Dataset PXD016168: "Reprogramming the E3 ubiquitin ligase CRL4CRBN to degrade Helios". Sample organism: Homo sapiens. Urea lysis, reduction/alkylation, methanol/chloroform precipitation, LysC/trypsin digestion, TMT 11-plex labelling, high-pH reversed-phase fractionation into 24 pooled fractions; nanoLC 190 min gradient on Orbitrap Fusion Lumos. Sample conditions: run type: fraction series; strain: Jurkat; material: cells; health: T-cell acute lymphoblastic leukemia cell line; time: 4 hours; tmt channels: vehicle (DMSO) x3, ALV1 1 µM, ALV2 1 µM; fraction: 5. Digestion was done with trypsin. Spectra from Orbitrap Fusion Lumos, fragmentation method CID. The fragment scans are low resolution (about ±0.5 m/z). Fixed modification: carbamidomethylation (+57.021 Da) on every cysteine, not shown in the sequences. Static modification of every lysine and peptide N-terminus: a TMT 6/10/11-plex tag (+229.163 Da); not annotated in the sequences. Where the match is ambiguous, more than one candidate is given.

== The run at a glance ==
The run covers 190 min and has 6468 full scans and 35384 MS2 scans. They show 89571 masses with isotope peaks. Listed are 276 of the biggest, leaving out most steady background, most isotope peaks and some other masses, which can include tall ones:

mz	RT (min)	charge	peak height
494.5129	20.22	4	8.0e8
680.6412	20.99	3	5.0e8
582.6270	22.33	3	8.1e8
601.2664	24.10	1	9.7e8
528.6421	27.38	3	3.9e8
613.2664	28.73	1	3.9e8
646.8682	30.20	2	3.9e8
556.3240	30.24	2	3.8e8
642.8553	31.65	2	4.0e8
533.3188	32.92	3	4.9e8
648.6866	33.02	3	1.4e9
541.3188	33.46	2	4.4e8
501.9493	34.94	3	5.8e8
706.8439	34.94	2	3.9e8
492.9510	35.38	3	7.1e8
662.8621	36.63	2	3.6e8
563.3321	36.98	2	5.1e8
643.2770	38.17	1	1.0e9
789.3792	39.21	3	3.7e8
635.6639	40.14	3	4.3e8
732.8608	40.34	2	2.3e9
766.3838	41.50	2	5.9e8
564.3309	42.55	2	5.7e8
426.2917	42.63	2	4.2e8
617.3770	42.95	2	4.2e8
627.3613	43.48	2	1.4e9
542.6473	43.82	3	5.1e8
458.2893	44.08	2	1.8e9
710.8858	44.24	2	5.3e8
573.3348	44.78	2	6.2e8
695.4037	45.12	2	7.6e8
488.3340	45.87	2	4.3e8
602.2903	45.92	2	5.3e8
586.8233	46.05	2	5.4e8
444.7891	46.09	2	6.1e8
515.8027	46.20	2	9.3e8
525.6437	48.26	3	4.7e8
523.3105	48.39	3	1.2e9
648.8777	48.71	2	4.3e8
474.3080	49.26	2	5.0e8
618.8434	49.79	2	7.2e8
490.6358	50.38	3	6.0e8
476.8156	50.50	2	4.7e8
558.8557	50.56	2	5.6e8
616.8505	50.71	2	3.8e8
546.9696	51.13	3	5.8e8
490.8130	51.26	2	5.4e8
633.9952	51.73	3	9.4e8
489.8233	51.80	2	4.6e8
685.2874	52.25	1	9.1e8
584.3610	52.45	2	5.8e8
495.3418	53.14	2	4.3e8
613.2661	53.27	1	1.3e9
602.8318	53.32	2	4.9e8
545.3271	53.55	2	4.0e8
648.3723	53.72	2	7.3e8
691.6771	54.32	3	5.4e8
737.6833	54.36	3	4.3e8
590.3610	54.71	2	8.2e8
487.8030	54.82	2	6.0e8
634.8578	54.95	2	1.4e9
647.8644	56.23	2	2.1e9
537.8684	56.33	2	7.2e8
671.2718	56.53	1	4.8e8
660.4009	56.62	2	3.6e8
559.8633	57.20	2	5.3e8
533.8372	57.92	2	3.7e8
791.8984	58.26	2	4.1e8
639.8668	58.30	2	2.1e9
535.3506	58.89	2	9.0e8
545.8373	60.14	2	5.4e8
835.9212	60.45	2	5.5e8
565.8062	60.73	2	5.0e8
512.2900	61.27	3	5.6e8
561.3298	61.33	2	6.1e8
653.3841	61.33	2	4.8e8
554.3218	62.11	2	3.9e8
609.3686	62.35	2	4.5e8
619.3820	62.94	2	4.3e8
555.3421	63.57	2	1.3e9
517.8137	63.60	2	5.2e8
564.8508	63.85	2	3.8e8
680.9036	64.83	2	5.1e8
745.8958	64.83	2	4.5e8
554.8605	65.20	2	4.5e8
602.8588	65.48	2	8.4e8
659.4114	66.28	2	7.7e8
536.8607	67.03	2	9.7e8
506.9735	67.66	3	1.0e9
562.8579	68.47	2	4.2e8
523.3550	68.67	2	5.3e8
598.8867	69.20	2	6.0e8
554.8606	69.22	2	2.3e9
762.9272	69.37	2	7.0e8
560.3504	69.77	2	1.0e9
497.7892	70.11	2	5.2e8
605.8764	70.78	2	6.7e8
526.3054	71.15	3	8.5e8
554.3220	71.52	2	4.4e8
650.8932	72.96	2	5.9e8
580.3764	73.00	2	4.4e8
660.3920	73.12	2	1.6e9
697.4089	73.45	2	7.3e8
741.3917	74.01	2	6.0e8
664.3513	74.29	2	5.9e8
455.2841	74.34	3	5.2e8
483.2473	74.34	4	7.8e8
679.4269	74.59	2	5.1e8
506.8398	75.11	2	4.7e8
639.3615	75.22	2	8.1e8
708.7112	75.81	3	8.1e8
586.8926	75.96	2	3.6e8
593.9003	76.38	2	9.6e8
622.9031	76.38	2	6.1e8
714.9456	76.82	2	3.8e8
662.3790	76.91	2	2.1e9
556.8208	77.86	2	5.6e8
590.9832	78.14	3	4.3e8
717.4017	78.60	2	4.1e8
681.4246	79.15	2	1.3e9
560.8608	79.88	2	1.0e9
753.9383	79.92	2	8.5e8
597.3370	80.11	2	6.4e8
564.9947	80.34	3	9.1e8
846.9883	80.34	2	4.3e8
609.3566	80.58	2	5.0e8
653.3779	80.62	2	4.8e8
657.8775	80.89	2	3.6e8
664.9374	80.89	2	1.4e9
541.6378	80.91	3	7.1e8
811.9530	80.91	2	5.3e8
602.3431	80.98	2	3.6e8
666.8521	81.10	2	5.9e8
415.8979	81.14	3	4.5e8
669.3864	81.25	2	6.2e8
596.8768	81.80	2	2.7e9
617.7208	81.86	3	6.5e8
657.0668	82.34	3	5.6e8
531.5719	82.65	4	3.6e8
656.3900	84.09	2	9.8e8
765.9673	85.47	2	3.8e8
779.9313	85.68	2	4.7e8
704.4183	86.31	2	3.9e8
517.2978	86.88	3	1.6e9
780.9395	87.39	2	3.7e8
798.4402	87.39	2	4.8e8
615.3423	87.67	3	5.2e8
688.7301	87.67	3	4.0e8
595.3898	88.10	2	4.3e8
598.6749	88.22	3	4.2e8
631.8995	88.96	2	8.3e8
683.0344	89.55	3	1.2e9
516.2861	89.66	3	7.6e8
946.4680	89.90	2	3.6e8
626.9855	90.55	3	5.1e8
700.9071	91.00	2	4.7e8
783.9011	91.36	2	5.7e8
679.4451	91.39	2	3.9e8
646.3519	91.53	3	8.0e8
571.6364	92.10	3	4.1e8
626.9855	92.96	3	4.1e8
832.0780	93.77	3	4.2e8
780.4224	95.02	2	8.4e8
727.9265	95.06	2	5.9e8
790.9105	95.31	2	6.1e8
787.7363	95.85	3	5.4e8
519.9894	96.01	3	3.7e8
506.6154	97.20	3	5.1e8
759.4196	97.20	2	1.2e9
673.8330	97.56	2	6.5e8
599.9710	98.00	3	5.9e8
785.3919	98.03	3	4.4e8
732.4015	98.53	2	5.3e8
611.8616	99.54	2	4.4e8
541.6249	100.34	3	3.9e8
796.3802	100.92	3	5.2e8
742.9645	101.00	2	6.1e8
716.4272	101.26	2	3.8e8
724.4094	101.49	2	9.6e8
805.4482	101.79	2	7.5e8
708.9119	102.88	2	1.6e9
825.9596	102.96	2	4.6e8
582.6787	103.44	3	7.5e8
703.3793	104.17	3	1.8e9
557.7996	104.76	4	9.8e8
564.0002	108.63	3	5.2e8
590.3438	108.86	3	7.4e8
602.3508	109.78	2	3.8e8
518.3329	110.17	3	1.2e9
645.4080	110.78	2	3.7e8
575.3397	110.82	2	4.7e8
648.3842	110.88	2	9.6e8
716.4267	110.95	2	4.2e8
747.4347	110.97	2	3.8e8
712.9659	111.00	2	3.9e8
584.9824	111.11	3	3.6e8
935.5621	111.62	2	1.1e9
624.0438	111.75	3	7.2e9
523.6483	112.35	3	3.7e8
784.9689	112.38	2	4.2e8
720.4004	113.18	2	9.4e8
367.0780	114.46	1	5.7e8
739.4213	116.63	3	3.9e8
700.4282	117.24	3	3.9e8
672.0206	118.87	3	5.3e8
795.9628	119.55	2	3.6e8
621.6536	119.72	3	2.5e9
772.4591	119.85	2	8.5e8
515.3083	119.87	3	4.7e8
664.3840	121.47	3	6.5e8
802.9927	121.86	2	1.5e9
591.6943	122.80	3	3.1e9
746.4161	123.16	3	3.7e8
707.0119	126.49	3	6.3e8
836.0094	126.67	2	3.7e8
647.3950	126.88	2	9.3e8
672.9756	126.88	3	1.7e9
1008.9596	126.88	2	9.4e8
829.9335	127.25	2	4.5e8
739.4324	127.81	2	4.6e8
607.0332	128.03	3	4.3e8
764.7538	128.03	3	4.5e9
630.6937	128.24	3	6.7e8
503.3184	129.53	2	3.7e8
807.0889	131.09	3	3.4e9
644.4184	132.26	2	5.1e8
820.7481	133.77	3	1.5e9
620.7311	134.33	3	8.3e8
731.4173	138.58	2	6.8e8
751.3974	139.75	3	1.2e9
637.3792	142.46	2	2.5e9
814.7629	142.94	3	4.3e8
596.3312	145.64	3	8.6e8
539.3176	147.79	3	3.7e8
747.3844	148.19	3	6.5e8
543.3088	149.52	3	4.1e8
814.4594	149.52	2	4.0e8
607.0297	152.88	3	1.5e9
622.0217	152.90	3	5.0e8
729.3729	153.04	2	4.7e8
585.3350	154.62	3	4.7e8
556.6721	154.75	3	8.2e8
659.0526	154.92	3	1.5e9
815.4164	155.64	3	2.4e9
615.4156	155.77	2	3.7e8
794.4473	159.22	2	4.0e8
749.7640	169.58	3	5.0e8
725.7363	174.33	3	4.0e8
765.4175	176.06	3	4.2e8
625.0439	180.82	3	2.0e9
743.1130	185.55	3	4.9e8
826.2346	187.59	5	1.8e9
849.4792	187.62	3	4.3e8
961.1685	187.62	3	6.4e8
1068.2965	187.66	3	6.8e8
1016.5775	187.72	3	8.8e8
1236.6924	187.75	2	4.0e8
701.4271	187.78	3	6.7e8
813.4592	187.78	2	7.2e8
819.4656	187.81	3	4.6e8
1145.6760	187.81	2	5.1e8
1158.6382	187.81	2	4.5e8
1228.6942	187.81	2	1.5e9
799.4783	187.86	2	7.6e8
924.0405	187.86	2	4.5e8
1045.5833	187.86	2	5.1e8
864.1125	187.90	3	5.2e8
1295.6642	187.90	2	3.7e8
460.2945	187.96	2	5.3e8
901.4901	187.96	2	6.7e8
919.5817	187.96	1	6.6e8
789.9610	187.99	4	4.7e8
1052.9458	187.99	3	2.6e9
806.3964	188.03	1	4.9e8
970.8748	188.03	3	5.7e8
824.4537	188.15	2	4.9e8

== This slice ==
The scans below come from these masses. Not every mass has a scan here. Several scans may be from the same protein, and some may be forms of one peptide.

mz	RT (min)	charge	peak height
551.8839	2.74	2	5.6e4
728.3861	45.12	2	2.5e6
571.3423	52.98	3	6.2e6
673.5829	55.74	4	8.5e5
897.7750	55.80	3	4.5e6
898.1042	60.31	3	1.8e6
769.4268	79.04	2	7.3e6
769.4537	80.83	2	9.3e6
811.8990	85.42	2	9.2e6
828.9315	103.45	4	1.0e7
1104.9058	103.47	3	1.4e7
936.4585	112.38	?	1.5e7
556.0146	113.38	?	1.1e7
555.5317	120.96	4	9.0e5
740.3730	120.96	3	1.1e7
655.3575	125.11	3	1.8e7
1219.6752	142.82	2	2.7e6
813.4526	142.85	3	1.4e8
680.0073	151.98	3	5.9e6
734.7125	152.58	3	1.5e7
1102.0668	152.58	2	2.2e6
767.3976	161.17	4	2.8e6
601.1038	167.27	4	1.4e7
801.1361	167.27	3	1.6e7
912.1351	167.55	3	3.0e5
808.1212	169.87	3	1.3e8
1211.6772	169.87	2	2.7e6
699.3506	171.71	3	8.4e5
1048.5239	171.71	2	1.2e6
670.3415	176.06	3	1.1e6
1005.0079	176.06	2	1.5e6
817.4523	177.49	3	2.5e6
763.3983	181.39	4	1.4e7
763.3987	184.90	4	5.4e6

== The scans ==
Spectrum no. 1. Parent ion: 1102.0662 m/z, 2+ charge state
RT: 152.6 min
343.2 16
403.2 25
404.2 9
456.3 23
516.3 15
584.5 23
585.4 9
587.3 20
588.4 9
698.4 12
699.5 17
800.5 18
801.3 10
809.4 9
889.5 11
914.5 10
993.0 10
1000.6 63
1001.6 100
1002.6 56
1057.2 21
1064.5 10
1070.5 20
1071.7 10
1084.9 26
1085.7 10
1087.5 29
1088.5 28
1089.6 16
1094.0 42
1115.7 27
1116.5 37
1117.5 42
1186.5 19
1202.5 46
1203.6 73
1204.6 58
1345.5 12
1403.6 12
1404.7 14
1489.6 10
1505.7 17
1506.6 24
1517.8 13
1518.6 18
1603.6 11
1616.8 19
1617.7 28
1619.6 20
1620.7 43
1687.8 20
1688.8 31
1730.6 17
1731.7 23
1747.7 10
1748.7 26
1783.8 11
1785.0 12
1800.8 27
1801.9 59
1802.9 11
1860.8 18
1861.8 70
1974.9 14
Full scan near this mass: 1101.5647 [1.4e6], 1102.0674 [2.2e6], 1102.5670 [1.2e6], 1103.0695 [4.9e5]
Assignment: LLQNCNDDSLN(+0.98)VALPMR (45%); else LLQNCN(+0.98)DDSLNVALPMR (40%)
Protein: Ubiquitin-protein ligase E3C (UBE3C, Q15386)
Explained peaks (top candidate):
403.2	y3
516.3	y4
587.3	y5
914.5	y8
1001.6	y9
1116.5	y10
1345.5	y12
1505.7	y13
1619.6	y14
1747.7	y15
1860.8	y16
343.2	b1
456.3	b2
584.5	b3
698.4	b4
1087.5	b7
1202.5	b8
1517.8	b11
1616.8	b12
1687.8	b13
1800.8	b14
1070.5	b7-NH3
1783.8	b14-NH3
1094.0	prec-NH3++
404.2	y3 isotope
585.4	b3 isotope
588.4	y5 isotope
1002.6	y9 isotope
1785.0	b14-NH3 isotope

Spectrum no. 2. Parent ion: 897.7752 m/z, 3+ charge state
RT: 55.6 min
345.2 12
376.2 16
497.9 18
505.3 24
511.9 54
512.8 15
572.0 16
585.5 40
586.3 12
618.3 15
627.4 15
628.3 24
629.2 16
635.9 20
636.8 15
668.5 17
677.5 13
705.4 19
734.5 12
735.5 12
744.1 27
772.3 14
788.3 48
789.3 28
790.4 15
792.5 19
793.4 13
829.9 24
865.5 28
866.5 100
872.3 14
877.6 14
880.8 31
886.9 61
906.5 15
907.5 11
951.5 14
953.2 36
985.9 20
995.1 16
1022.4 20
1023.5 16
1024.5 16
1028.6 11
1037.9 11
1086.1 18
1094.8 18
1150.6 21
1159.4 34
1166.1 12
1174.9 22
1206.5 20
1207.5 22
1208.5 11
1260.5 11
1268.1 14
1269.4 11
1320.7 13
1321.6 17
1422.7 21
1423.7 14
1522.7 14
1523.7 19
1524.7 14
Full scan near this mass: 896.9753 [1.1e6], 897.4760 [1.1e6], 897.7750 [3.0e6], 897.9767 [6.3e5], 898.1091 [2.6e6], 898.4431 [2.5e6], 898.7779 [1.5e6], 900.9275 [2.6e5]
Assignment: DSPVCPHFTTNGNENSSIEK (99%)
Protein: Lipopolysaccharide-responsive and beige-like anchor protein (LRBA, P50851)
Explained peaks:
376.2	y1
505.3	y2
618.3	y3
705.4	y4
792.5	y5
906.5	y6
1206.5	y9
1320.7	y10
1522.7	y12
345.2	b1
628.3	b4
788.3	b5
1022.4	b7
511.9	b7++
585.5	b8++
635.9	b9++
772.3	b12++
1037.9	b17++
677.5	b10-H2O++
734.5	b11-H2O++
1028.6	b17-H2O++
789.3	b5 isotope
907.5	y6 isotope
1023.5	b7 isotope

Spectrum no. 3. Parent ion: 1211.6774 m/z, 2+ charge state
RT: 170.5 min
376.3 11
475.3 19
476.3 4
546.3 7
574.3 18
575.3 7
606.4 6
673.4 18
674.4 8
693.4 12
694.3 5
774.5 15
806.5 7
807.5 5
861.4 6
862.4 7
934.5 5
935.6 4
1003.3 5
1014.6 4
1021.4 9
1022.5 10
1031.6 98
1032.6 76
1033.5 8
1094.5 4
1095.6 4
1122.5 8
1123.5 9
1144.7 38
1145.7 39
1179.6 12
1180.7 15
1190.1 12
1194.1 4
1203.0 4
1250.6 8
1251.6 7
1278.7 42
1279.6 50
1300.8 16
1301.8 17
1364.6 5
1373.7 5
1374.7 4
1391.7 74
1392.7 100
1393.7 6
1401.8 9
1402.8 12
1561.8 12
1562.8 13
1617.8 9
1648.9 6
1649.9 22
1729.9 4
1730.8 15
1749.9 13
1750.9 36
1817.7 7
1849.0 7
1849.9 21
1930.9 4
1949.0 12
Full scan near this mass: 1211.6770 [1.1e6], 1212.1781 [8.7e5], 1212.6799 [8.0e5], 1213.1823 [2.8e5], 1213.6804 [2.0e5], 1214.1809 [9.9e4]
Assignment: TSGVVTSCTGVLPQLSMVK (99%)
Protein: DNA replication licensing factor MCM2 (MCM2, P49736)
Explained peaks:
376.3	y1
606.4	y3
693.4	y4
806.5	y5
934.5	y6
1031.6	y7
1144.7	y8
1300.8	y10
1401.8	y11
1561.8	y12
1648.9	y13
1749.9	y14
1849.0	y15
574.3	b4
673.4	b5
774.5	b6
861.4	b7
1021.4	b8
1122.5	b9
1179.6	b10
1278.7	b11
1391.7	b12
1729.9	b15
1014.6	y7-NH3
1373.7	b12-H2O
1930.9	b17-NH3
546.3	a4
1094.5	a9
1250.6	a11
475.3	y2 or b3
575.3	b4 isotope
674.4	b5 isotope
694.3	y4 isotope
1032.6	y7 isotope
1374.7	b12-H2O isotope
1562.8	y12 isotope

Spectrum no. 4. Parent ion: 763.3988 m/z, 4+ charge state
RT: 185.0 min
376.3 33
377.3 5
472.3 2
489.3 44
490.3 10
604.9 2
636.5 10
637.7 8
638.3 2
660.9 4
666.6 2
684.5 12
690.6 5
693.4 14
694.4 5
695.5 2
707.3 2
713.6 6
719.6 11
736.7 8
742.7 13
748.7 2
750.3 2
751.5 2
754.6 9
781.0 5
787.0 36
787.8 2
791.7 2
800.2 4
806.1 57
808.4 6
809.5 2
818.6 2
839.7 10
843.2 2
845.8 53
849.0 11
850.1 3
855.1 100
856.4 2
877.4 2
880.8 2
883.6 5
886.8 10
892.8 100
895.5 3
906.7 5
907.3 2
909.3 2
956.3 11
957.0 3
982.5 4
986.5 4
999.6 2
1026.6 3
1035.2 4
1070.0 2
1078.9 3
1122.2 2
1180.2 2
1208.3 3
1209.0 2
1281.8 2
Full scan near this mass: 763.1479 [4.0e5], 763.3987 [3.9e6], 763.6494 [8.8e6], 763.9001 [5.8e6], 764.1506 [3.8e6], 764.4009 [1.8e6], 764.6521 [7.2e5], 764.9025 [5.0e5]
Assignment: DMFSFEIPEHHVIVSASSDGFIK (99%)
Protein: p21-activated protein kinase-interacting protein 1 (PAK1IP1, Q9NWT1)
Explained peaks:
376.3	y1
489.3	y2
636.5	y3
693.4	y4
808.4	y5
895.5	y6
982.5	y7
986.5	b6
906.7	b13++
956.3	b14++
999.6	b15++
1035.2	b16++
719.6	b17+++
1122.2	b18++
787.0	b19+++
1208.3	b20++
806.1	b20+++
1281.8	b21++
892.8	b22+++
684.5	b16-H2O+++
742.7	b18-H2O+++
849.0	b21-H2O+++
855.1	b21+++ or y14-NH3++
377.3	y1 isotope
490.3	y2 isotope
694.4	y4 isotope
809.5	y5 isotope

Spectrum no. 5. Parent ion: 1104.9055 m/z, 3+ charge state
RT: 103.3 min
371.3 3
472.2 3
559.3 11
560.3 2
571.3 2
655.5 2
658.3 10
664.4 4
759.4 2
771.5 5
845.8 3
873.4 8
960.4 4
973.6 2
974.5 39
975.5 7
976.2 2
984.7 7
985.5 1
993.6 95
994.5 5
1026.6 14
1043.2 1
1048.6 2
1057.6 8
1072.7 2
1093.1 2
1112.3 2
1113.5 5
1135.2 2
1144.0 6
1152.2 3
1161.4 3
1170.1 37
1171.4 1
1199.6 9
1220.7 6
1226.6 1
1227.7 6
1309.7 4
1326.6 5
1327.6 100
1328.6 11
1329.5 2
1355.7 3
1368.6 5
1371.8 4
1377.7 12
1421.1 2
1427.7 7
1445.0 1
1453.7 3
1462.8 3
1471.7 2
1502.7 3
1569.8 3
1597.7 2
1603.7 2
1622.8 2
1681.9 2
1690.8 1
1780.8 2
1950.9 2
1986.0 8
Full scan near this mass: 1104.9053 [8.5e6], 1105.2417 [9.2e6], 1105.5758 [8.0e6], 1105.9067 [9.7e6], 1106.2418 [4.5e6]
Assignment: NQVSSQTPQQPPTSTFQNSPSALVSTPVR (99%)
Protein: Nuclear receptor corepressor 1 (NCOR1, O75376)
Explained peaks:
371.3	y3
559.3	y5
771.5	y7
1026.6	y10
1113.5	y11
1227.7	y12
1355.7	y13
1502.7	y14
1690.8	y16
845.8	y16++
1986.0	y19
993.6	y19++
1057.6	y20++
1170.1	y22++
1220.7	y23++
1371.8	y26++
571.3	b3
873.4	b6
974.5	b7
1199.6	b9
1327.6	b10
664.4	b10++
1622.8	b13
1144.0	b19++
1377.7	b24++
1569.8	b28++
984.7	y19-H2O++
1309.7	b10-H2O
1368.6	b24-H2O++
1462.8	b26-H2O++
658.3	y6 or b4
560.3	y5 isotope
975.5	b7 isotope
1328.6	b10 isotope

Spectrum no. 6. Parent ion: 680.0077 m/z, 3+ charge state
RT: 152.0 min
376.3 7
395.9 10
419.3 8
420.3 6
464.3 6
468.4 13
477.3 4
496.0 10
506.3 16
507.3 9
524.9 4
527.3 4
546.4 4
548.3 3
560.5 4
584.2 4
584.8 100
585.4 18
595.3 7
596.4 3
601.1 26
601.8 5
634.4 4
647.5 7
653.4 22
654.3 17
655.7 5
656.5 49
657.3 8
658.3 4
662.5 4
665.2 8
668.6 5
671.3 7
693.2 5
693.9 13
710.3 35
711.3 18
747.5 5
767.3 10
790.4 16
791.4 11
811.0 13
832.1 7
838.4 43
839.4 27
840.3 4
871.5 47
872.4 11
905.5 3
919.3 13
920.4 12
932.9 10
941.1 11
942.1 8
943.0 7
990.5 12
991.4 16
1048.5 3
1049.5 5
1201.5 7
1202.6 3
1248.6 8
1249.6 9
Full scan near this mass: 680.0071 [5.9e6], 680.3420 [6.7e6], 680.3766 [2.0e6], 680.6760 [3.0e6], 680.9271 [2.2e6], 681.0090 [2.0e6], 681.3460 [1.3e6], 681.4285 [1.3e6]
Assignment: SFMDQPLAEHFSPFR (99%)
Protein: S-phase kinase-associated protein 2 (SKP2, Q13309)
Explained peaks:
419.3	y3
506.3	y4
653.4	y5
790.4	y6
395.9	y6++
919.3	y7
990.5	y8
496.0	y8++
601.1	y10++
665.2	y11++
464.3	b2
595.3	b3
710.3	b4
838.4	b5
468.4	b6++
1048.5	b7
524.9	b7++
560.5	b8++
1248.6	b9
767.3	b11++
932.9	b14++
596.4	b3 isotope
711.3	b4 isotope
839.4	b5 isotope

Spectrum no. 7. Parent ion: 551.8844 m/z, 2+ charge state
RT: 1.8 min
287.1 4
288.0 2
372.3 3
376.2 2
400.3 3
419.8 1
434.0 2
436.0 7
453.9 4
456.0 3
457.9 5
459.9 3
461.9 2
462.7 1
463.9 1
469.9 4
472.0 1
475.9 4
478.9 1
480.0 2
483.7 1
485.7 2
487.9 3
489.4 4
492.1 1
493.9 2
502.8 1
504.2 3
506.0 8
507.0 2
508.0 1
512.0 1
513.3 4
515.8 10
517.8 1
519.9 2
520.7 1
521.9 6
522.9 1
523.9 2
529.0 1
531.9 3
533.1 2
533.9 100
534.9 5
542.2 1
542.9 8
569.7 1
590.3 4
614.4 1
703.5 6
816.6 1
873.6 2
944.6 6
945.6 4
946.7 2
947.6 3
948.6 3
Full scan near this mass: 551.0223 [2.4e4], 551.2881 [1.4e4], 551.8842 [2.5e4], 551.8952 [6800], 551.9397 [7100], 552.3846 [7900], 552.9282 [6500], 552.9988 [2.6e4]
Assignment: no reliable match

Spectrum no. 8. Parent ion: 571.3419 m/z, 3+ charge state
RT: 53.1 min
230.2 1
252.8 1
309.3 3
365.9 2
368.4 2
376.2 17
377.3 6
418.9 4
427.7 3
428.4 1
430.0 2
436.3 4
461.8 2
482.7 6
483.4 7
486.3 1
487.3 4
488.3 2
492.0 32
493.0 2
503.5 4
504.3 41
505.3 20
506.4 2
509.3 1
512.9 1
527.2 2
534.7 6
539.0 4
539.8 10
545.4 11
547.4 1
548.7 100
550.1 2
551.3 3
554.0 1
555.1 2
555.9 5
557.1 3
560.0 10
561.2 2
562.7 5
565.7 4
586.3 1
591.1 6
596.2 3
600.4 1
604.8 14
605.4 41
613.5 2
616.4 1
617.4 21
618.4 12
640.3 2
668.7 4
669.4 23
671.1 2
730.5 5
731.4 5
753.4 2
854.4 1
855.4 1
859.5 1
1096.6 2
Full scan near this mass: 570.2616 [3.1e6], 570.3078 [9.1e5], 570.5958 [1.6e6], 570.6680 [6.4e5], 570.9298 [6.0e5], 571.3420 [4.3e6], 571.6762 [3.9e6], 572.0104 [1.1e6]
Assignment: DHVTATQLIQK (99%)
Protein: Lipopolysaccharide-responsive and beige-like anchor protein (LRBA, P50851)
Explained peaks:
376.2	y1
504.3	y2
617.4	y3
309.3	y3++
730.5	y4
753.4	b5
854.4	b6
427.7	b6++
492.0	b7++
548.7	b8++
604.8	b9++
487.3	y2-NH3
418.9	b6-H2O++
488.3	y2-NH3 isotope

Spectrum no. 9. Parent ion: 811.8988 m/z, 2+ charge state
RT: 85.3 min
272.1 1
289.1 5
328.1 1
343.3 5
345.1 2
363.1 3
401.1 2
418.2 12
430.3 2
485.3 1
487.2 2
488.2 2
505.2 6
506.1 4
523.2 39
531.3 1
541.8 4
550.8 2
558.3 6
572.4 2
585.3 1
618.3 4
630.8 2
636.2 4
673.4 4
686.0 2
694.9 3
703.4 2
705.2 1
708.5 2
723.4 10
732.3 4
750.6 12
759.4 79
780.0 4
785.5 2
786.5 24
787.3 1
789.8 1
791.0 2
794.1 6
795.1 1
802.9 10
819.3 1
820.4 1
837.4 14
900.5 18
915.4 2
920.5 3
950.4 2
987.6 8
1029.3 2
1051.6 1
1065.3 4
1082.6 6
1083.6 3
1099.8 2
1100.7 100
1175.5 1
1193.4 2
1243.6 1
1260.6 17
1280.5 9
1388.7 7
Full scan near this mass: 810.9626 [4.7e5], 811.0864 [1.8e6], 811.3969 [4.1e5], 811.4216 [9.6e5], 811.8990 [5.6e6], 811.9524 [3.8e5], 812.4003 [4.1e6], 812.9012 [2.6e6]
Assignment: ISGADINSICQES (99%)
Protein: 26S proteasome regulatory subunit 6B (PSMC4, P43686)
Explained peaks:
363.1	y3
523.2	y4
636.2	y5
723.4	y6
837.4	y7
950.4	y8
1065.3	y9
1193.4	y11
1280.5	y12
343.3	b1
558.3	b4
673.4	b5
786.5	b6
900.5	b7
987.6	b8
1100.7	b9
1260.6	b10
1388.7	b11
345.1	y3-H2O
505.2	y4-H2O
618.3	y5-H2O
1082.6	b9-H2O
802.9	prec-H2O++
787.3	b6 isotope

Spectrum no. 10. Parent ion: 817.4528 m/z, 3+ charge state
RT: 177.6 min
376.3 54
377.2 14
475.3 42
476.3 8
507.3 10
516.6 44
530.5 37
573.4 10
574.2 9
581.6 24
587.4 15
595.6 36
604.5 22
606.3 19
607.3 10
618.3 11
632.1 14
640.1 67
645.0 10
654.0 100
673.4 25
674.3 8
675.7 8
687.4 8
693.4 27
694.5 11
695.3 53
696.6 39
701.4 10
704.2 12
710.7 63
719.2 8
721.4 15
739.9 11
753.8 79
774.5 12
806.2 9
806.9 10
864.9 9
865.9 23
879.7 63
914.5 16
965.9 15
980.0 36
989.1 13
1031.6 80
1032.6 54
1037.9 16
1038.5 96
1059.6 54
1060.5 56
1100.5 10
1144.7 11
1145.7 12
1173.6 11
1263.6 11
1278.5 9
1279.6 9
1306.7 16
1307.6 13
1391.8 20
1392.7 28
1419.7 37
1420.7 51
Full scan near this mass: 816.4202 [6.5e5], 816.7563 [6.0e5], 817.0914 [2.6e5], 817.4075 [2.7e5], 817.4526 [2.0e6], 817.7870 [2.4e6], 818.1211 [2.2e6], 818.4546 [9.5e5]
Relative to scan 3, the neutral mass is about 28.00 Da heavier. The peaks in common include that scan's b5, b6, y1, y3, y4, y7 and y8. Moved by the same mass: that scan's b11 to 1306.7, b12 to 1419.7.
Assignment: TSGVVTS(+27.99)CTGVLPQLSMVK (65%); else TSGVVTSCT(+27.99)GVLPQLSMVK (15%)
Same sequence; the site is what is uncertain.
Protein: DNA replication licensing factor MCM2 (MCM2, P49736)
Explained peaks (top candidate):
376.3	y1
475.3	y2
606.3	y3
693.4	y4
1031.6	y7
516.6	y7++
1144.7	y8
1060.5	y18++
673.4	b5
774.5	b6
604.5	b10++
1306.7	b11
654.0	b11++
1419.7	b12
710.7	b12++
879.7	b15++
1037.9	b18++
595.6	b10-H2O++
645.0	b11-H2O++
701.4	y11++ or b12-H2O++
377.2	y1 isotope
476.3	y2 isotope
607.3	y3 isotope
674.3	b5 isotope
694.5	y4 isotope
1032.6	y7 isotope
1307.6	b11 isotope

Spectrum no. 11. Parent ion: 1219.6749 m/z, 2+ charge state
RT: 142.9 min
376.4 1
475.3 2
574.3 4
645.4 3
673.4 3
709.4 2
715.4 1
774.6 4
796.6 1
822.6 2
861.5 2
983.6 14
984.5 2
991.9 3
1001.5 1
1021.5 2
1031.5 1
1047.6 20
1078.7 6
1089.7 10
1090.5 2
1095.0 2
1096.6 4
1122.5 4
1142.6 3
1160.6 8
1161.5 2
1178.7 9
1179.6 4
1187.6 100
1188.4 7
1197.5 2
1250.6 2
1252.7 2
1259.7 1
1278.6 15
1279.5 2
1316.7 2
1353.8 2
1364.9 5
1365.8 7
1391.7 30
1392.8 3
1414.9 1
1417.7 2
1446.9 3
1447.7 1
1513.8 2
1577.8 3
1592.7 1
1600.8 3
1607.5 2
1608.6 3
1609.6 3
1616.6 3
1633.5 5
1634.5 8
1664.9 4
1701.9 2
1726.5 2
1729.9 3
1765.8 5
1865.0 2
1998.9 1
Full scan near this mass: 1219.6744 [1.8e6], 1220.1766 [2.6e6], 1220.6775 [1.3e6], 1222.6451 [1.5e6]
Compared with scan 3, the neutral mass is about 15.99 Da heavier. Recurring here: that scan's b6, b7, b8, b9, b10, b11, b12 and b15. Moved by the same mass: scan 3's y4 to 709.4, y5 to 822.6, y7 to 1047.6, y8 to 1160.6, y10 to 1316.7.
Assignment: TSGVVTSCTGVLPQLSM(+15.99)VK (99%)
Protein: DNA replication licensing factor MCM2 (MCM2, P49736)
Explained peaks:
709.4	y4
822.6	y5
1047.6	y7
1160.6	y8
1316.7	y10
1417.7	y11
1577.8	y12
1664.9	y13
1765.8	y14
574.3	b4
673.4	b5
774.6	b6
861.5	b7
1021.5	b8
1122.5	b9
1179.6	b10
1278.6	b11
1391.7	b12
1729.9	b15
1142.6	y8-H2O
645.4	a5
1701.9	a15
1279.5	b11 isotope
1392.8	b12 isotope

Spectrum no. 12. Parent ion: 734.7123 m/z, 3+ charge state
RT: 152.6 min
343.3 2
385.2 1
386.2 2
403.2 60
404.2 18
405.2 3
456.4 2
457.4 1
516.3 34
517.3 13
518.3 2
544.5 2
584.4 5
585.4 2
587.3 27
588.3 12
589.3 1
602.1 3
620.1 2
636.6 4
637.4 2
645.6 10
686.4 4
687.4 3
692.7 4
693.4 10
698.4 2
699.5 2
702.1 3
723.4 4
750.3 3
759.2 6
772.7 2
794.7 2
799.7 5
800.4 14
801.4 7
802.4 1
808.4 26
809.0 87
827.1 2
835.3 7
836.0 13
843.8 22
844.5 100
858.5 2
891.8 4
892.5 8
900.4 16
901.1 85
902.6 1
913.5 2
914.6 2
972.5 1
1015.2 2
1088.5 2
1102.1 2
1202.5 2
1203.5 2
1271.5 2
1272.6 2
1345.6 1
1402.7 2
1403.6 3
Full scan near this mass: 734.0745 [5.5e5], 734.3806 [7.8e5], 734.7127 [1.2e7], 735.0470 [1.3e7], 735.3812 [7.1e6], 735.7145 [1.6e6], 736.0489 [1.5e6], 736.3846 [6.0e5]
Assignment: LLQNCNDDSLNVALPMR (99%)
Protein: Ubiquitin-protein ligase E3C (UBE3C, Q15386)
Explained peaks:
403.2	y3
516.3	y4
587.3	y5
686.4	y6
800.4	y7
913.5	y8
456.4	b2
584.4	b3
1202.5	b8
602.1	b8++
645.6	b9++
1402.7	b10
702.1	b10++
808.4	b12++
843.8	b13++
900.4	b14++
404.2	y3 isotope
517.3	y4 isotope
585.4	b3 isotope
588.3	y5 isotope
801.4	y7 isotope
1203.5	b8 isotope

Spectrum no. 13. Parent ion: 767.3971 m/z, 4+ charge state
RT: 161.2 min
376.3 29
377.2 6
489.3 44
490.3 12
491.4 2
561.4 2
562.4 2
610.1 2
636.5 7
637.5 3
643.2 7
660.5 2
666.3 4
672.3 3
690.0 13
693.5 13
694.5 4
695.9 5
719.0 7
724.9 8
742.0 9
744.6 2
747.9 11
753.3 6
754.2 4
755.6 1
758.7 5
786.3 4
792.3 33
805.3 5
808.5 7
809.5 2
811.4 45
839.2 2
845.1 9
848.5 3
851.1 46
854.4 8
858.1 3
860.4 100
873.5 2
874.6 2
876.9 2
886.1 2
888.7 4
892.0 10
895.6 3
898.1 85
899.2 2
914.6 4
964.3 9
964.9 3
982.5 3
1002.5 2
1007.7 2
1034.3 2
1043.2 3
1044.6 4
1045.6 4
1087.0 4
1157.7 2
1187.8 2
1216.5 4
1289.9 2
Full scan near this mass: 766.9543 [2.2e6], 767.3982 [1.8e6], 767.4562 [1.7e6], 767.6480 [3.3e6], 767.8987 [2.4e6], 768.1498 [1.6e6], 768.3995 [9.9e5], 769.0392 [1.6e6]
Against scan 4, the neutral mass is about 15.99 Da heavier. Recurring here: scan 4's y1, y2, y3, y4, y6 and y7. Moved by the same mass, divided by the ion's charge: that scan's b6 to 1002.5, b13++ to 914.6, b14++ to 964.3, b16++ to 1043.2, b17+++ to 724.9.
Assignment: DM(+15.99)FSFEIPEHHVIVSASSDGFIK (99%)
Protein: p21-activated protein kinase-interacting protein 1 (PAK1IP1, Q9NWT1)
Explained peaks:
376.3	y1
489.3	y2
636.5	y3
693.5	y4
895.6	y6
982.5	y7
873.5	b5
1002.5	b6
858.1	b12++
914.6	b13++
964.3	b14++
1043.2	b16++
724.9	b17+++
1187.8	b19++
792.3	b19+++
811.4	b20+++
860.4	b21+++
898.1	b22+++
690.0	b16-H2O+++
747.9	b18-H2O+++
892.0	b22-H2O+++
854.4	b21-H2O+++ or y14-H2O++
377.2	y1 isotope
490.3	y2 isotope
637.5	y3 isotope
694.5	y4 isotope

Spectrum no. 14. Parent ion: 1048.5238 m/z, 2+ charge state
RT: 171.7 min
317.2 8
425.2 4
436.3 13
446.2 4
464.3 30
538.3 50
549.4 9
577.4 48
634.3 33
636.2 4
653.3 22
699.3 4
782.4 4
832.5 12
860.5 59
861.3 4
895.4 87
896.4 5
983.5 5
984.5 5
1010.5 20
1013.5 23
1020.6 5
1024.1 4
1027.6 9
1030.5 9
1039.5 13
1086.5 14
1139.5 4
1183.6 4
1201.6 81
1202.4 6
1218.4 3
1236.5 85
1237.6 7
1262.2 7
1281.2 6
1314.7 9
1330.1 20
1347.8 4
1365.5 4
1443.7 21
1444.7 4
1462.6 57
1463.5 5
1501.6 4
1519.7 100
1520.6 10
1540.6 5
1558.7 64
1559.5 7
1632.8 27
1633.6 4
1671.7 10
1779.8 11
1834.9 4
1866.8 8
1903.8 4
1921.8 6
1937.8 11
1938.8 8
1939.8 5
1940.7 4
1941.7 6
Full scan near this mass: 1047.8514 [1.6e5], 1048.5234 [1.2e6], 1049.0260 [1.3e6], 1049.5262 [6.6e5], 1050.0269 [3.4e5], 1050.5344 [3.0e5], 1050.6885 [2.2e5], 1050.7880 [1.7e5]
Assignment: SFLGPEPEDLEDLYSR (99%)
Protein: 26S proteasome regulatory subunit 6B (PSMC4, P43686)
Explained peaks:
425.2	y3
538.3	y4
653.3	y5
782.4	y6
895.4	y7
1010.5	y8
1139.5	y9
1236.5	y10
1365.5	y11
1462.6	y12
1519.7	y13
1632.8	y14
1779.8	y15
317.2	b1
464.3	b2
577.4	b3
634.3	b4
860.5	b6
1086.5	b8
1201.6	b9
1314.7	b10
1443.7	b11
1558.7	b12
1671.7	b13
1834.9	b14
1921.8	b15
636.2	y5-NH3
1218.4	y10-H2O
1501.6	y13-H2O
446.2	b2-H2O
1183.6	b9-H2O
1540.6	b12-H2O
1903.8	b15-H2O
436.3	a2
549.4	a3
832.5	a6
1039.5	prec-H2O++
861.3	b6 isotope
896.4	y7 isotope
1202.4	b9 isotope
1237.6	y10 isotope
1463.5	y12 isotope
1520.6	y13 isotope
1559.5	b12 isotope
1633.6	y14 isotope

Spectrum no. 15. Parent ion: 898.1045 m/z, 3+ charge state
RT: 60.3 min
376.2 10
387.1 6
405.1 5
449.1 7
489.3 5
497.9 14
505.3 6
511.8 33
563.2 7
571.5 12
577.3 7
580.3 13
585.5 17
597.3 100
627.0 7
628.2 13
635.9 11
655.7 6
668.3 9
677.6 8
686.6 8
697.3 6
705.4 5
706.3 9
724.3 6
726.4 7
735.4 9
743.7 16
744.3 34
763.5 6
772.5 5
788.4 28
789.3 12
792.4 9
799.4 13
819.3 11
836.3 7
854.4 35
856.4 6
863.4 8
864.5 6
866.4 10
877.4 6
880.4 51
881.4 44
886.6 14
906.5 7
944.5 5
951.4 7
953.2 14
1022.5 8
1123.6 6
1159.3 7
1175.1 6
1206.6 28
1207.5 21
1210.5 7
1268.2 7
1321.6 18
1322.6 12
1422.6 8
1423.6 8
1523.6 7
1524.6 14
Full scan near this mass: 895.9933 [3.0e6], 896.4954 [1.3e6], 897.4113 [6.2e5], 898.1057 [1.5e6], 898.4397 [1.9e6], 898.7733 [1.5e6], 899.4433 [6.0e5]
Compared with scan 2, this peptide measures about 0.99 Da heavier. Shared peaks include that scan's b8++, b12++, y1, y2, y4, y5, y6 and y9.
Assignment: DSPVCPHFTTN(+0.98)GNENSSIEK (95%)
Protein: Lipopolysaccharide-responsive and beige-like anchor protein (LRBA, P50851)
Explained peaks:
376.2	y1
505.3	y2
705.4	y4
792.4	y5
906.5	y6
1206.6	y9
1321.6	y10
1422.6	y11
1523.6	y12
953.2	y15++
628.2	b4
788.4	b5
1022.5	b7
511.8	b7++
585.5	b8++
686.6	b10++
744.3	b11++
772.5	b12++
951.4	b15++
597.3	y14-H2O+++
677.6	b10-H2O++
763.5	b12-H2O++
635.9	b9++ or y15+++
789.3	b5 isotope
1207.5	y9 isotope
1322.6	y10 isotope
1423.6	y11 isotope

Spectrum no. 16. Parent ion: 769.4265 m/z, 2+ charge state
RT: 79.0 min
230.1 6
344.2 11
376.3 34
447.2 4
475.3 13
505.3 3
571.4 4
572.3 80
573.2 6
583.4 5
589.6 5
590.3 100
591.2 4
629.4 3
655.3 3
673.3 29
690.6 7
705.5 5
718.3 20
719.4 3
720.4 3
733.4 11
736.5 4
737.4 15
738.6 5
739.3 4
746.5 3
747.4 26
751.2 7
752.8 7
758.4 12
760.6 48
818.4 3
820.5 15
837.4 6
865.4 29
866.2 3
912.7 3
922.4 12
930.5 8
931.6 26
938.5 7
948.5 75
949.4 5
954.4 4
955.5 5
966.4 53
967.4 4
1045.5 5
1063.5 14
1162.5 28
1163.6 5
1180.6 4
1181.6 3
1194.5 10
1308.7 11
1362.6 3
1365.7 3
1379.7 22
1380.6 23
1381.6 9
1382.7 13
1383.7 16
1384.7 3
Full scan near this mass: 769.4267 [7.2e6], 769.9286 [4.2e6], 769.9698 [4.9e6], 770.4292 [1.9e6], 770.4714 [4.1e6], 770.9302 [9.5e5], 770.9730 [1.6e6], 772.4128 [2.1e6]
Assignment: NMDQFTPVK (99%)
Protein: F-actin-capping protein subunit alpha-1 (CAPZA1, P52907)
Explained peaks:
376.3	y1
572.3	y3
673.3	y4
820.5	y5
948.5	y6
1063.5	y7
1194.5	y8
344.2	b1
590.3	b3
718.3	b4
865.4	b5
966.4	b6
1162.5	b8
655.3	y4-H2O
930.5	y6-H2O
931.6	y6-NH3
447.2	a2
837.4	a5
938.5	a6
475.3	y2 or b2
760.6	prec-H2O++
591.2	b3 isotope
719.4	b4 isotope
866.2	b5 isotope
967.4	b6 isotope
1163.6	b8 isotope

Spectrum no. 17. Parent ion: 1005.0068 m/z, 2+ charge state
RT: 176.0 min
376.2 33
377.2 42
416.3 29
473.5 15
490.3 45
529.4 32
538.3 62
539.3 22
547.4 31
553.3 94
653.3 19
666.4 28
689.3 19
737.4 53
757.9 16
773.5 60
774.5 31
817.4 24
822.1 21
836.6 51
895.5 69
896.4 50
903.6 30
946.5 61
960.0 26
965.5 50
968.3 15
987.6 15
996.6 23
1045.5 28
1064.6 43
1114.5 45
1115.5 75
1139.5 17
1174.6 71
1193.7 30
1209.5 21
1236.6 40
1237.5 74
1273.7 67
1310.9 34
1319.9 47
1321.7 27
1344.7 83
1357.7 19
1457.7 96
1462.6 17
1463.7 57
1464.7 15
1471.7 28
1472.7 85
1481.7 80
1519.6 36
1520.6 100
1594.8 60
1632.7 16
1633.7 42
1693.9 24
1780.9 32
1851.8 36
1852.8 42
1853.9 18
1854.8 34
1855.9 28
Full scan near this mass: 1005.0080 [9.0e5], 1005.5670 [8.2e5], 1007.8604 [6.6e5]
Compared with scan 14, the neutral mass is about 87.03 Da lighter. The peaks in common include that scan's y4, y5, y7, y9, y10, y12, y13 and y14. Shifted by that mass: that scan's b2 to 377.2 (b1 here), b3 to 490.3 (b2 here), b4 to 547.4 (b3 here), b6 to 773.5 (b5 here), b9 to 1114.5 (b8 here).
Assignment: FLGPEPEDLEDLYSR (99%)
Protein: 26S proteasome regulatory subunit 6B (PSMC4, P43686)
Explained peaks:
538.3	y4
653.3	y5
895.5	y7
1139.5	y9
1236.6	y10
1462.6	y12
1519.6	y13
1632.7	y14
817.4	y14++
377.2	b1
490.3	b2
547.4	b3
773.5	b5
1114.5	b8
1471.7	b11
529.4	b3-H2O
539.3	y4 isotope
774.5	b5 isotope
896.4	y7 isotope

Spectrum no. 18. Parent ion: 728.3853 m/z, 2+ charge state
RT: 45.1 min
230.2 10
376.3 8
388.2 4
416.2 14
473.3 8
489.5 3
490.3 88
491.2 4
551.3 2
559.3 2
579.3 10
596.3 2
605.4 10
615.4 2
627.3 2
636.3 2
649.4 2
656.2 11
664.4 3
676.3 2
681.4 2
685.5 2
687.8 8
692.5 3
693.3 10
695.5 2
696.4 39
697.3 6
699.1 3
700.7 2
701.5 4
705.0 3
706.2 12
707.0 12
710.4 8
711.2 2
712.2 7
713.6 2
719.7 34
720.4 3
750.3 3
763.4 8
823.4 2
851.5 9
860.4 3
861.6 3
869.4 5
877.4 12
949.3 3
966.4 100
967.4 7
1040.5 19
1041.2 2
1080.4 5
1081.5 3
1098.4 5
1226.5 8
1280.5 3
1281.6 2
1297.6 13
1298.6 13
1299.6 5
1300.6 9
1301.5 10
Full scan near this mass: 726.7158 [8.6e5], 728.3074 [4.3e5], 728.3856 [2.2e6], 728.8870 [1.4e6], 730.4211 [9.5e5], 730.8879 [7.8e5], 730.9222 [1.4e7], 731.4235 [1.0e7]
Assignment: WYNGTN(+0.98)NK (99%)
Protein: Aspartate aminotransferase, cytoplasmic (GOT1, P17174)
Explained peaks:
376.3	y1
490.3	y2
605.4	y3
706.2	y4
763.4	y5
877.4	y6
1040.5	y7
416.2	b1
579.3	b2
693.3	b3
750.3	b4
851.5	b5
966.4	b6
1080.4	b7
473.3	y2-NH3
860.4	y6-NH3
676.3	b3-NH3
949.3	b6-NH3
388.2	a1
551.3	a2
823.4	a5
719.7	prec-H2O++
491.2	y2 isotope
967.4	b6 isotope
1081.5	b7 isotope

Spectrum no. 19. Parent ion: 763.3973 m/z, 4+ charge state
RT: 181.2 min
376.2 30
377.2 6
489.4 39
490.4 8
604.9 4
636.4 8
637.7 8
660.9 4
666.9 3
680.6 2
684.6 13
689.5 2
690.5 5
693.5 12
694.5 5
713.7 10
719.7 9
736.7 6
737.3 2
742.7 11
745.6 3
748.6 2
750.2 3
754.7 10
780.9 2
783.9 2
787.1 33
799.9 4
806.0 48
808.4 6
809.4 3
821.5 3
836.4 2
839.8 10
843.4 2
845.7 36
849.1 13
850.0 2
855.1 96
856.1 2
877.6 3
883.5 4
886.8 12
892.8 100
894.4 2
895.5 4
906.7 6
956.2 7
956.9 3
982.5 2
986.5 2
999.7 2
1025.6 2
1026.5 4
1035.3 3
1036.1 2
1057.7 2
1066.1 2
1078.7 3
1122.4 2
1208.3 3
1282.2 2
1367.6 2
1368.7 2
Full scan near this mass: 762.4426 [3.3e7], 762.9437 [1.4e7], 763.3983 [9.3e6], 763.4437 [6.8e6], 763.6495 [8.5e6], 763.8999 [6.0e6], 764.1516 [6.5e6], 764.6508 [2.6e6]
The same precursor as scan 4, but 4 min earlier. Shared peaks include scan 4's b22+++, y1, y2, y3, y4, y5, y6 and y7.
Assignment: DMFSFEIPEHHVIVSASSDGFIK (99%)
Protein: p21-activated protein kinase-interacting protein 1 (PAK1IP1, Q9NWT1)
Explained peaks:
376.2	y1
489.4	y2
636.4	y3
693.5	y4
808.4	y5
895.5	y6
982.5	y7
986.5	b6
956.2	b14++
999.7	b15++
1078.7	b17++
719.7	b17+++
787.1	b19+++
1208.3	b20++
806.0	b20+++
892.8	b22+++
684.6	b16-H2O+++
713.7	b17-H2O+++
855.1	b21+++ or y14-NH3++
377.2	y1 isotope
490.4	y2 isotope
694.5	y4 isotope
809.4	y5 isotope

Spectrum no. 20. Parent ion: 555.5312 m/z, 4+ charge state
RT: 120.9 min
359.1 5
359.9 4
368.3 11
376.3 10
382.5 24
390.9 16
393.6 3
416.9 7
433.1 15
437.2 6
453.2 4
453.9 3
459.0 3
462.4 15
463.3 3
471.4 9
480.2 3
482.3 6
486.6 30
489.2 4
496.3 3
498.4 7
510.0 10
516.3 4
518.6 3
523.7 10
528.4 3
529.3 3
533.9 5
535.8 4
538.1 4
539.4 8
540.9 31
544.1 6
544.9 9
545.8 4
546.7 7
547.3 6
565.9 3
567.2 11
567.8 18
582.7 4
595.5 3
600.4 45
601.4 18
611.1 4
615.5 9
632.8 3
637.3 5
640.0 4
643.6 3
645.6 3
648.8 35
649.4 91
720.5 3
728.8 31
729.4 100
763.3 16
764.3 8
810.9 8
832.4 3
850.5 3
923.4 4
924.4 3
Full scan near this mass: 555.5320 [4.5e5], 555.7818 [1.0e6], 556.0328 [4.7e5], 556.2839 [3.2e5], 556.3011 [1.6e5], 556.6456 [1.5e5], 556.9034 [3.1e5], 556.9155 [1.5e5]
Assignment: IQEYCYDNIHFMK (99%)
Protein: eIF5-mimic protein 2 (BZW1, Q7L1Q6)
Explained peaks:
376.3	y1
510.0	y6++
567.2	y7++
648.8	y8++
433.1	y8+++
728.8	y9++
486.6	y9+++
540.9	y10+++
471.4	b2
600.4	b3
763.3	b4
382.5	b4++
923.4	b5
462.4	b5++
764.3	b4 isotope

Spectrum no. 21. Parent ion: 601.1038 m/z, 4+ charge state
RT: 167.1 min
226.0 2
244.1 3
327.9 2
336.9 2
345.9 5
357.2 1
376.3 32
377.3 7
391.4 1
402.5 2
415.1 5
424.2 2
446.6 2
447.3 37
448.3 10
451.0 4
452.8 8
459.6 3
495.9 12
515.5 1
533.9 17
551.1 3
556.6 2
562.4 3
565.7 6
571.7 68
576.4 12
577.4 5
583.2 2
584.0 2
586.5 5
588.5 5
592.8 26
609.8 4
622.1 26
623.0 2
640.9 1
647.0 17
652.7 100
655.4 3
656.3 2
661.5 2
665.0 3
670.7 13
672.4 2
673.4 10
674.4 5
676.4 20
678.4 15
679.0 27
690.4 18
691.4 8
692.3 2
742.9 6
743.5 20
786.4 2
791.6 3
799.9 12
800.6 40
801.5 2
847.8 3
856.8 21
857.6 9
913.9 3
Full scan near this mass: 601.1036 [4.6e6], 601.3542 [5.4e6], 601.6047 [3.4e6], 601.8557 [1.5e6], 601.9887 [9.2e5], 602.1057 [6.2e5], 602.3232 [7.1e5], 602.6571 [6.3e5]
Assignment: KAEALEAAIENLNEAK (99%)
Protein: Anaphase-promoting complex subunit 5 (ANAPC5, Q9UJX4)
Explained peaks:
376.3	y1
447.3	y2
576.4	y3
690.4	y4
345.9	y4++
586.5	b7++
622.1	b8++
678.4	b9++
742.9	b10++
799.9	b11++
856.8	b12++
673.4	y4-NH3
377.3	y1 isotope
448.3	y2 isotope
577.4	y3 isotope
674.4	y4-NH3 isotope
691.4	y4 isotope

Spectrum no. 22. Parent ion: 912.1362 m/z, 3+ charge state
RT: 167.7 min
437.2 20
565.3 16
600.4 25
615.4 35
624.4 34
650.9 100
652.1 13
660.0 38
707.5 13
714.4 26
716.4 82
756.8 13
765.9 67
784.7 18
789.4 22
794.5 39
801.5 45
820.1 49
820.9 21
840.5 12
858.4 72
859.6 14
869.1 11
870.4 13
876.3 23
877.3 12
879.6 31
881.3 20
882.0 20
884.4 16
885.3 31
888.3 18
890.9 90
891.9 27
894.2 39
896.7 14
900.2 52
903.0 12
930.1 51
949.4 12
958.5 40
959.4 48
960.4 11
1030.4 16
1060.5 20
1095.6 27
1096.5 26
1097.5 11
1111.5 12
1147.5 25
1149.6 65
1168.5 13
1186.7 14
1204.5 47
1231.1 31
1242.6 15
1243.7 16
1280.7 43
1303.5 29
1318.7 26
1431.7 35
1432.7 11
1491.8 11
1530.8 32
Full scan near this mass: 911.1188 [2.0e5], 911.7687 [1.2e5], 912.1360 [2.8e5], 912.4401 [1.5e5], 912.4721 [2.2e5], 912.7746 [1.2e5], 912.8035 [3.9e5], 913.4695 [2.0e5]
Assignment: FLEAVDQNTAIVGSTTGSNYYVR (99%)
Protein: 26S proteasome regulatory subunit 6B (PSMC4, P43686)
Explained peaks:
437.2	y3
600.4	y4
714.4	y5
801.5	y6
858.4	y7
959.4	y8
1060.5	y9
1147.5	y10
1204.5	y11
1303.5	y12
789.4	b5
1318.7	b10
1431.7	b11
716.4	b11++
1530.8	b12
765.9	b12++
794.5	b13++
1149.6	b20++
1231.1	b21++
1280.7	b22++
840.5	y7-H2O
707.5	b11-H2O++
879.6	b15-H2O++
930.1	b16-H2O++
958.5	b17-H2O++
859.6	y7 isotope
960.4	y8 isotope
1432.7	b11 isotope

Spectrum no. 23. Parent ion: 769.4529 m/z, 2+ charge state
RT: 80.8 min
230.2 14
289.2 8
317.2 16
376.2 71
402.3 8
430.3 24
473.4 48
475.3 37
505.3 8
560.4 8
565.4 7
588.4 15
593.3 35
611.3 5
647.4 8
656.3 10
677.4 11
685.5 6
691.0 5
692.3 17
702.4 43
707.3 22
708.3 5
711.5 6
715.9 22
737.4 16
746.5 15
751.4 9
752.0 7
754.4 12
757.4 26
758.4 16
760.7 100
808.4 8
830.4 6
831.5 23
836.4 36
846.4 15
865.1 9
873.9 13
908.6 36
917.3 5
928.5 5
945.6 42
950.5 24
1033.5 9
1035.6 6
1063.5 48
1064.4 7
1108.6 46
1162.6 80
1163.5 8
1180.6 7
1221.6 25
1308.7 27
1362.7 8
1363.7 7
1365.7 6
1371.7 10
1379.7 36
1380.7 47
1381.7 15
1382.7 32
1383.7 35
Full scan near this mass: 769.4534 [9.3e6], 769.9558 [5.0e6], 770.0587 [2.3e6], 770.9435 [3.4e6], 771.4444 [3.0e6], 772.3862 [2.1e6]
Assignment: SLYNENLVK (99%)
Protein: eIF5-mimic protein 2 (BZW1, Q7L1Q6)
Explained peaks:
376.2	y1
475.3	y2
588.4	y3
702.4	y4
831.5	y5
945.6	y6
473.4	y6++
1108.6	y7
1221.6	y8
611.3	y8++
317.2	b1
430.3	b2
593.3	b3
707.3	b4
836.4	b5
950.5	b6
1063.5	b7
1162.6	b8
685.5	y4-NH3
928.5	y6-NH3
289.2	a1
402.3	a2
565.4	a3
808.4	a5
1035.6	a7
760.7	prec-H2O++
708.3	b4 isotope
1064.4	b7 isotope
1163.5	b8 isotope

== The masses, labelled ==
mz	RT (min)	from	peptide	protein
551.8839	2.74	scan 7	not assigned	-
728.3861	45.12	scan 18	WYNGTN(+0.98)NK	GOT1
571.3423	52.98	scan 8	DHVTATQLIQK	LRBA
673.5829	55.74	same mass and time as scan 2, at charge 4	DSPVCPHFTTNGNENSSIEK	LRBA
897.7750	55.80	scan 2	DSPVCPHFTTNGNENSSIEK	LRBA
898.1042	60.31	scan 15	DSPVCPHFTTN(+0.98)GNENSSIEK	LRBA
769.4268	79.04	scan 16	NMDQFTPVK	CAPZA1
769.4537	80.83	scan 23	SLYNENLVK	BZW1
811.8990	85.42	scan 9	ISGADINSICQES	PSMC4
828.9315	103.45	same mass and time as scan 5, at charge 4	NQVSSQTPQQPPTSTFQNSPSALVSTPVR	NCOR1
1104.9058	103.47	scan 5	NQVSSQTPQQPPTSTFQNSPSALVSTPVR	NCOR1
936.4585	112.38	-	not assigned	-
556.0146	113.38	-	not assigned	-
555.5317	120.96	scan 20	IQEYCYDNIHFMK	BZW1
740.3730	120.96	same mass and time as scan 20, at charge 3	IQEYCYDNIHFMK	BZW1
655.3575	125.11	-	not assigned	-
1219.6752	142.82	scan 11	TSGVVTSCTGVLPQLSM(+15.99)VK	MCM2
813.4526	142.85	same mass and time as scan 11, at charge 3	TSGVVTSCTGVLPQLSM(+15.99)VK	MCM2
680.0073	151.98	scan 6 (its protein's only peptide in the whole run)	SFMDQPLAEHFSPFR	SKP2 (rests on one peptide)
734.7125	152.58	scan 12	LLQNCNDDSLNVALPMR	UBE3C
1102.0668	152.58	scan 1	LLQNCNDDSLN(+0.98)VALPMR (uncertain)	UBE3C
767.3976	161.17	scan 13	DM(+15.99)FSFEIPEHHVIVSASSDGFIK	PAK1IP1
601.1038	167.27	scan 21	KAEALEAAIENLNEAK	ANAPC5
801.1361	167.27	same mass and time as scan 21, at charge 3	KAEALEAAIENLNEAK	ANAPC5
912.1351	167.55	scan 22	FLEAVDQNTAIVGSTTGSNYYVR	PSMC4
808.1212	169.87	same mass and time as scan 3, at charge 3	TSGVVTSCTGVLPQLSMVK	MCM2
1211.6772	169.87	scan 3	TSGVVTSCTGVLPQLSMVK	MCM2
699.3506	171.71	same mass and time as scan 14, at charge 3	SFLGPEPEDLEDLYSR	PSMC4
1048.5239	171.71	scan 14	SFLGPEPEDLEDLYSR	PSMC4
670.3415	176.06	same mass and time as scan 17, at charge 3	FLGPEPEDLEDLYSR	PSMC4
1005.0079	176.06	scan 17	FLGPEPEDLEDLYSR	PSMC4
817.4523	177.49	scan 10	TSGVVTS(+27.99)CTGVLPQLSMVK (site uncertain)	MCM2
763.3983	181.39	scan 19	DMFSFEIPEHHVIVSASSDGFIK	PAK1IP1
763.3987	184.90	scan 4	DMFSFEIPEHHVIVSASSDGFIK	PAK1IP1

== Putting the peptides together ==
- Scans 2, 8 and 15: 2 peptides of Lipopolysaccharide-responsive and beige-like anchor protein (LRBA, P50851). These scans cover residues 978-997 and 1946-1956 of its 2863 residues.
- Scans 9, 14, 17 and 22: 4 peptides of 26S proteasome regulatory subunit 6B (PSMC4, P43686). These scans cover residues 28-43, 92-114 and 370-382 of its 418 residues.
- Scans 20 and 23: 2 peptides of eIF5-mimic protein 2 (BZW1, Q7L1Q6). These scans cover residues 170-178 and 345-357 of its 419 residues.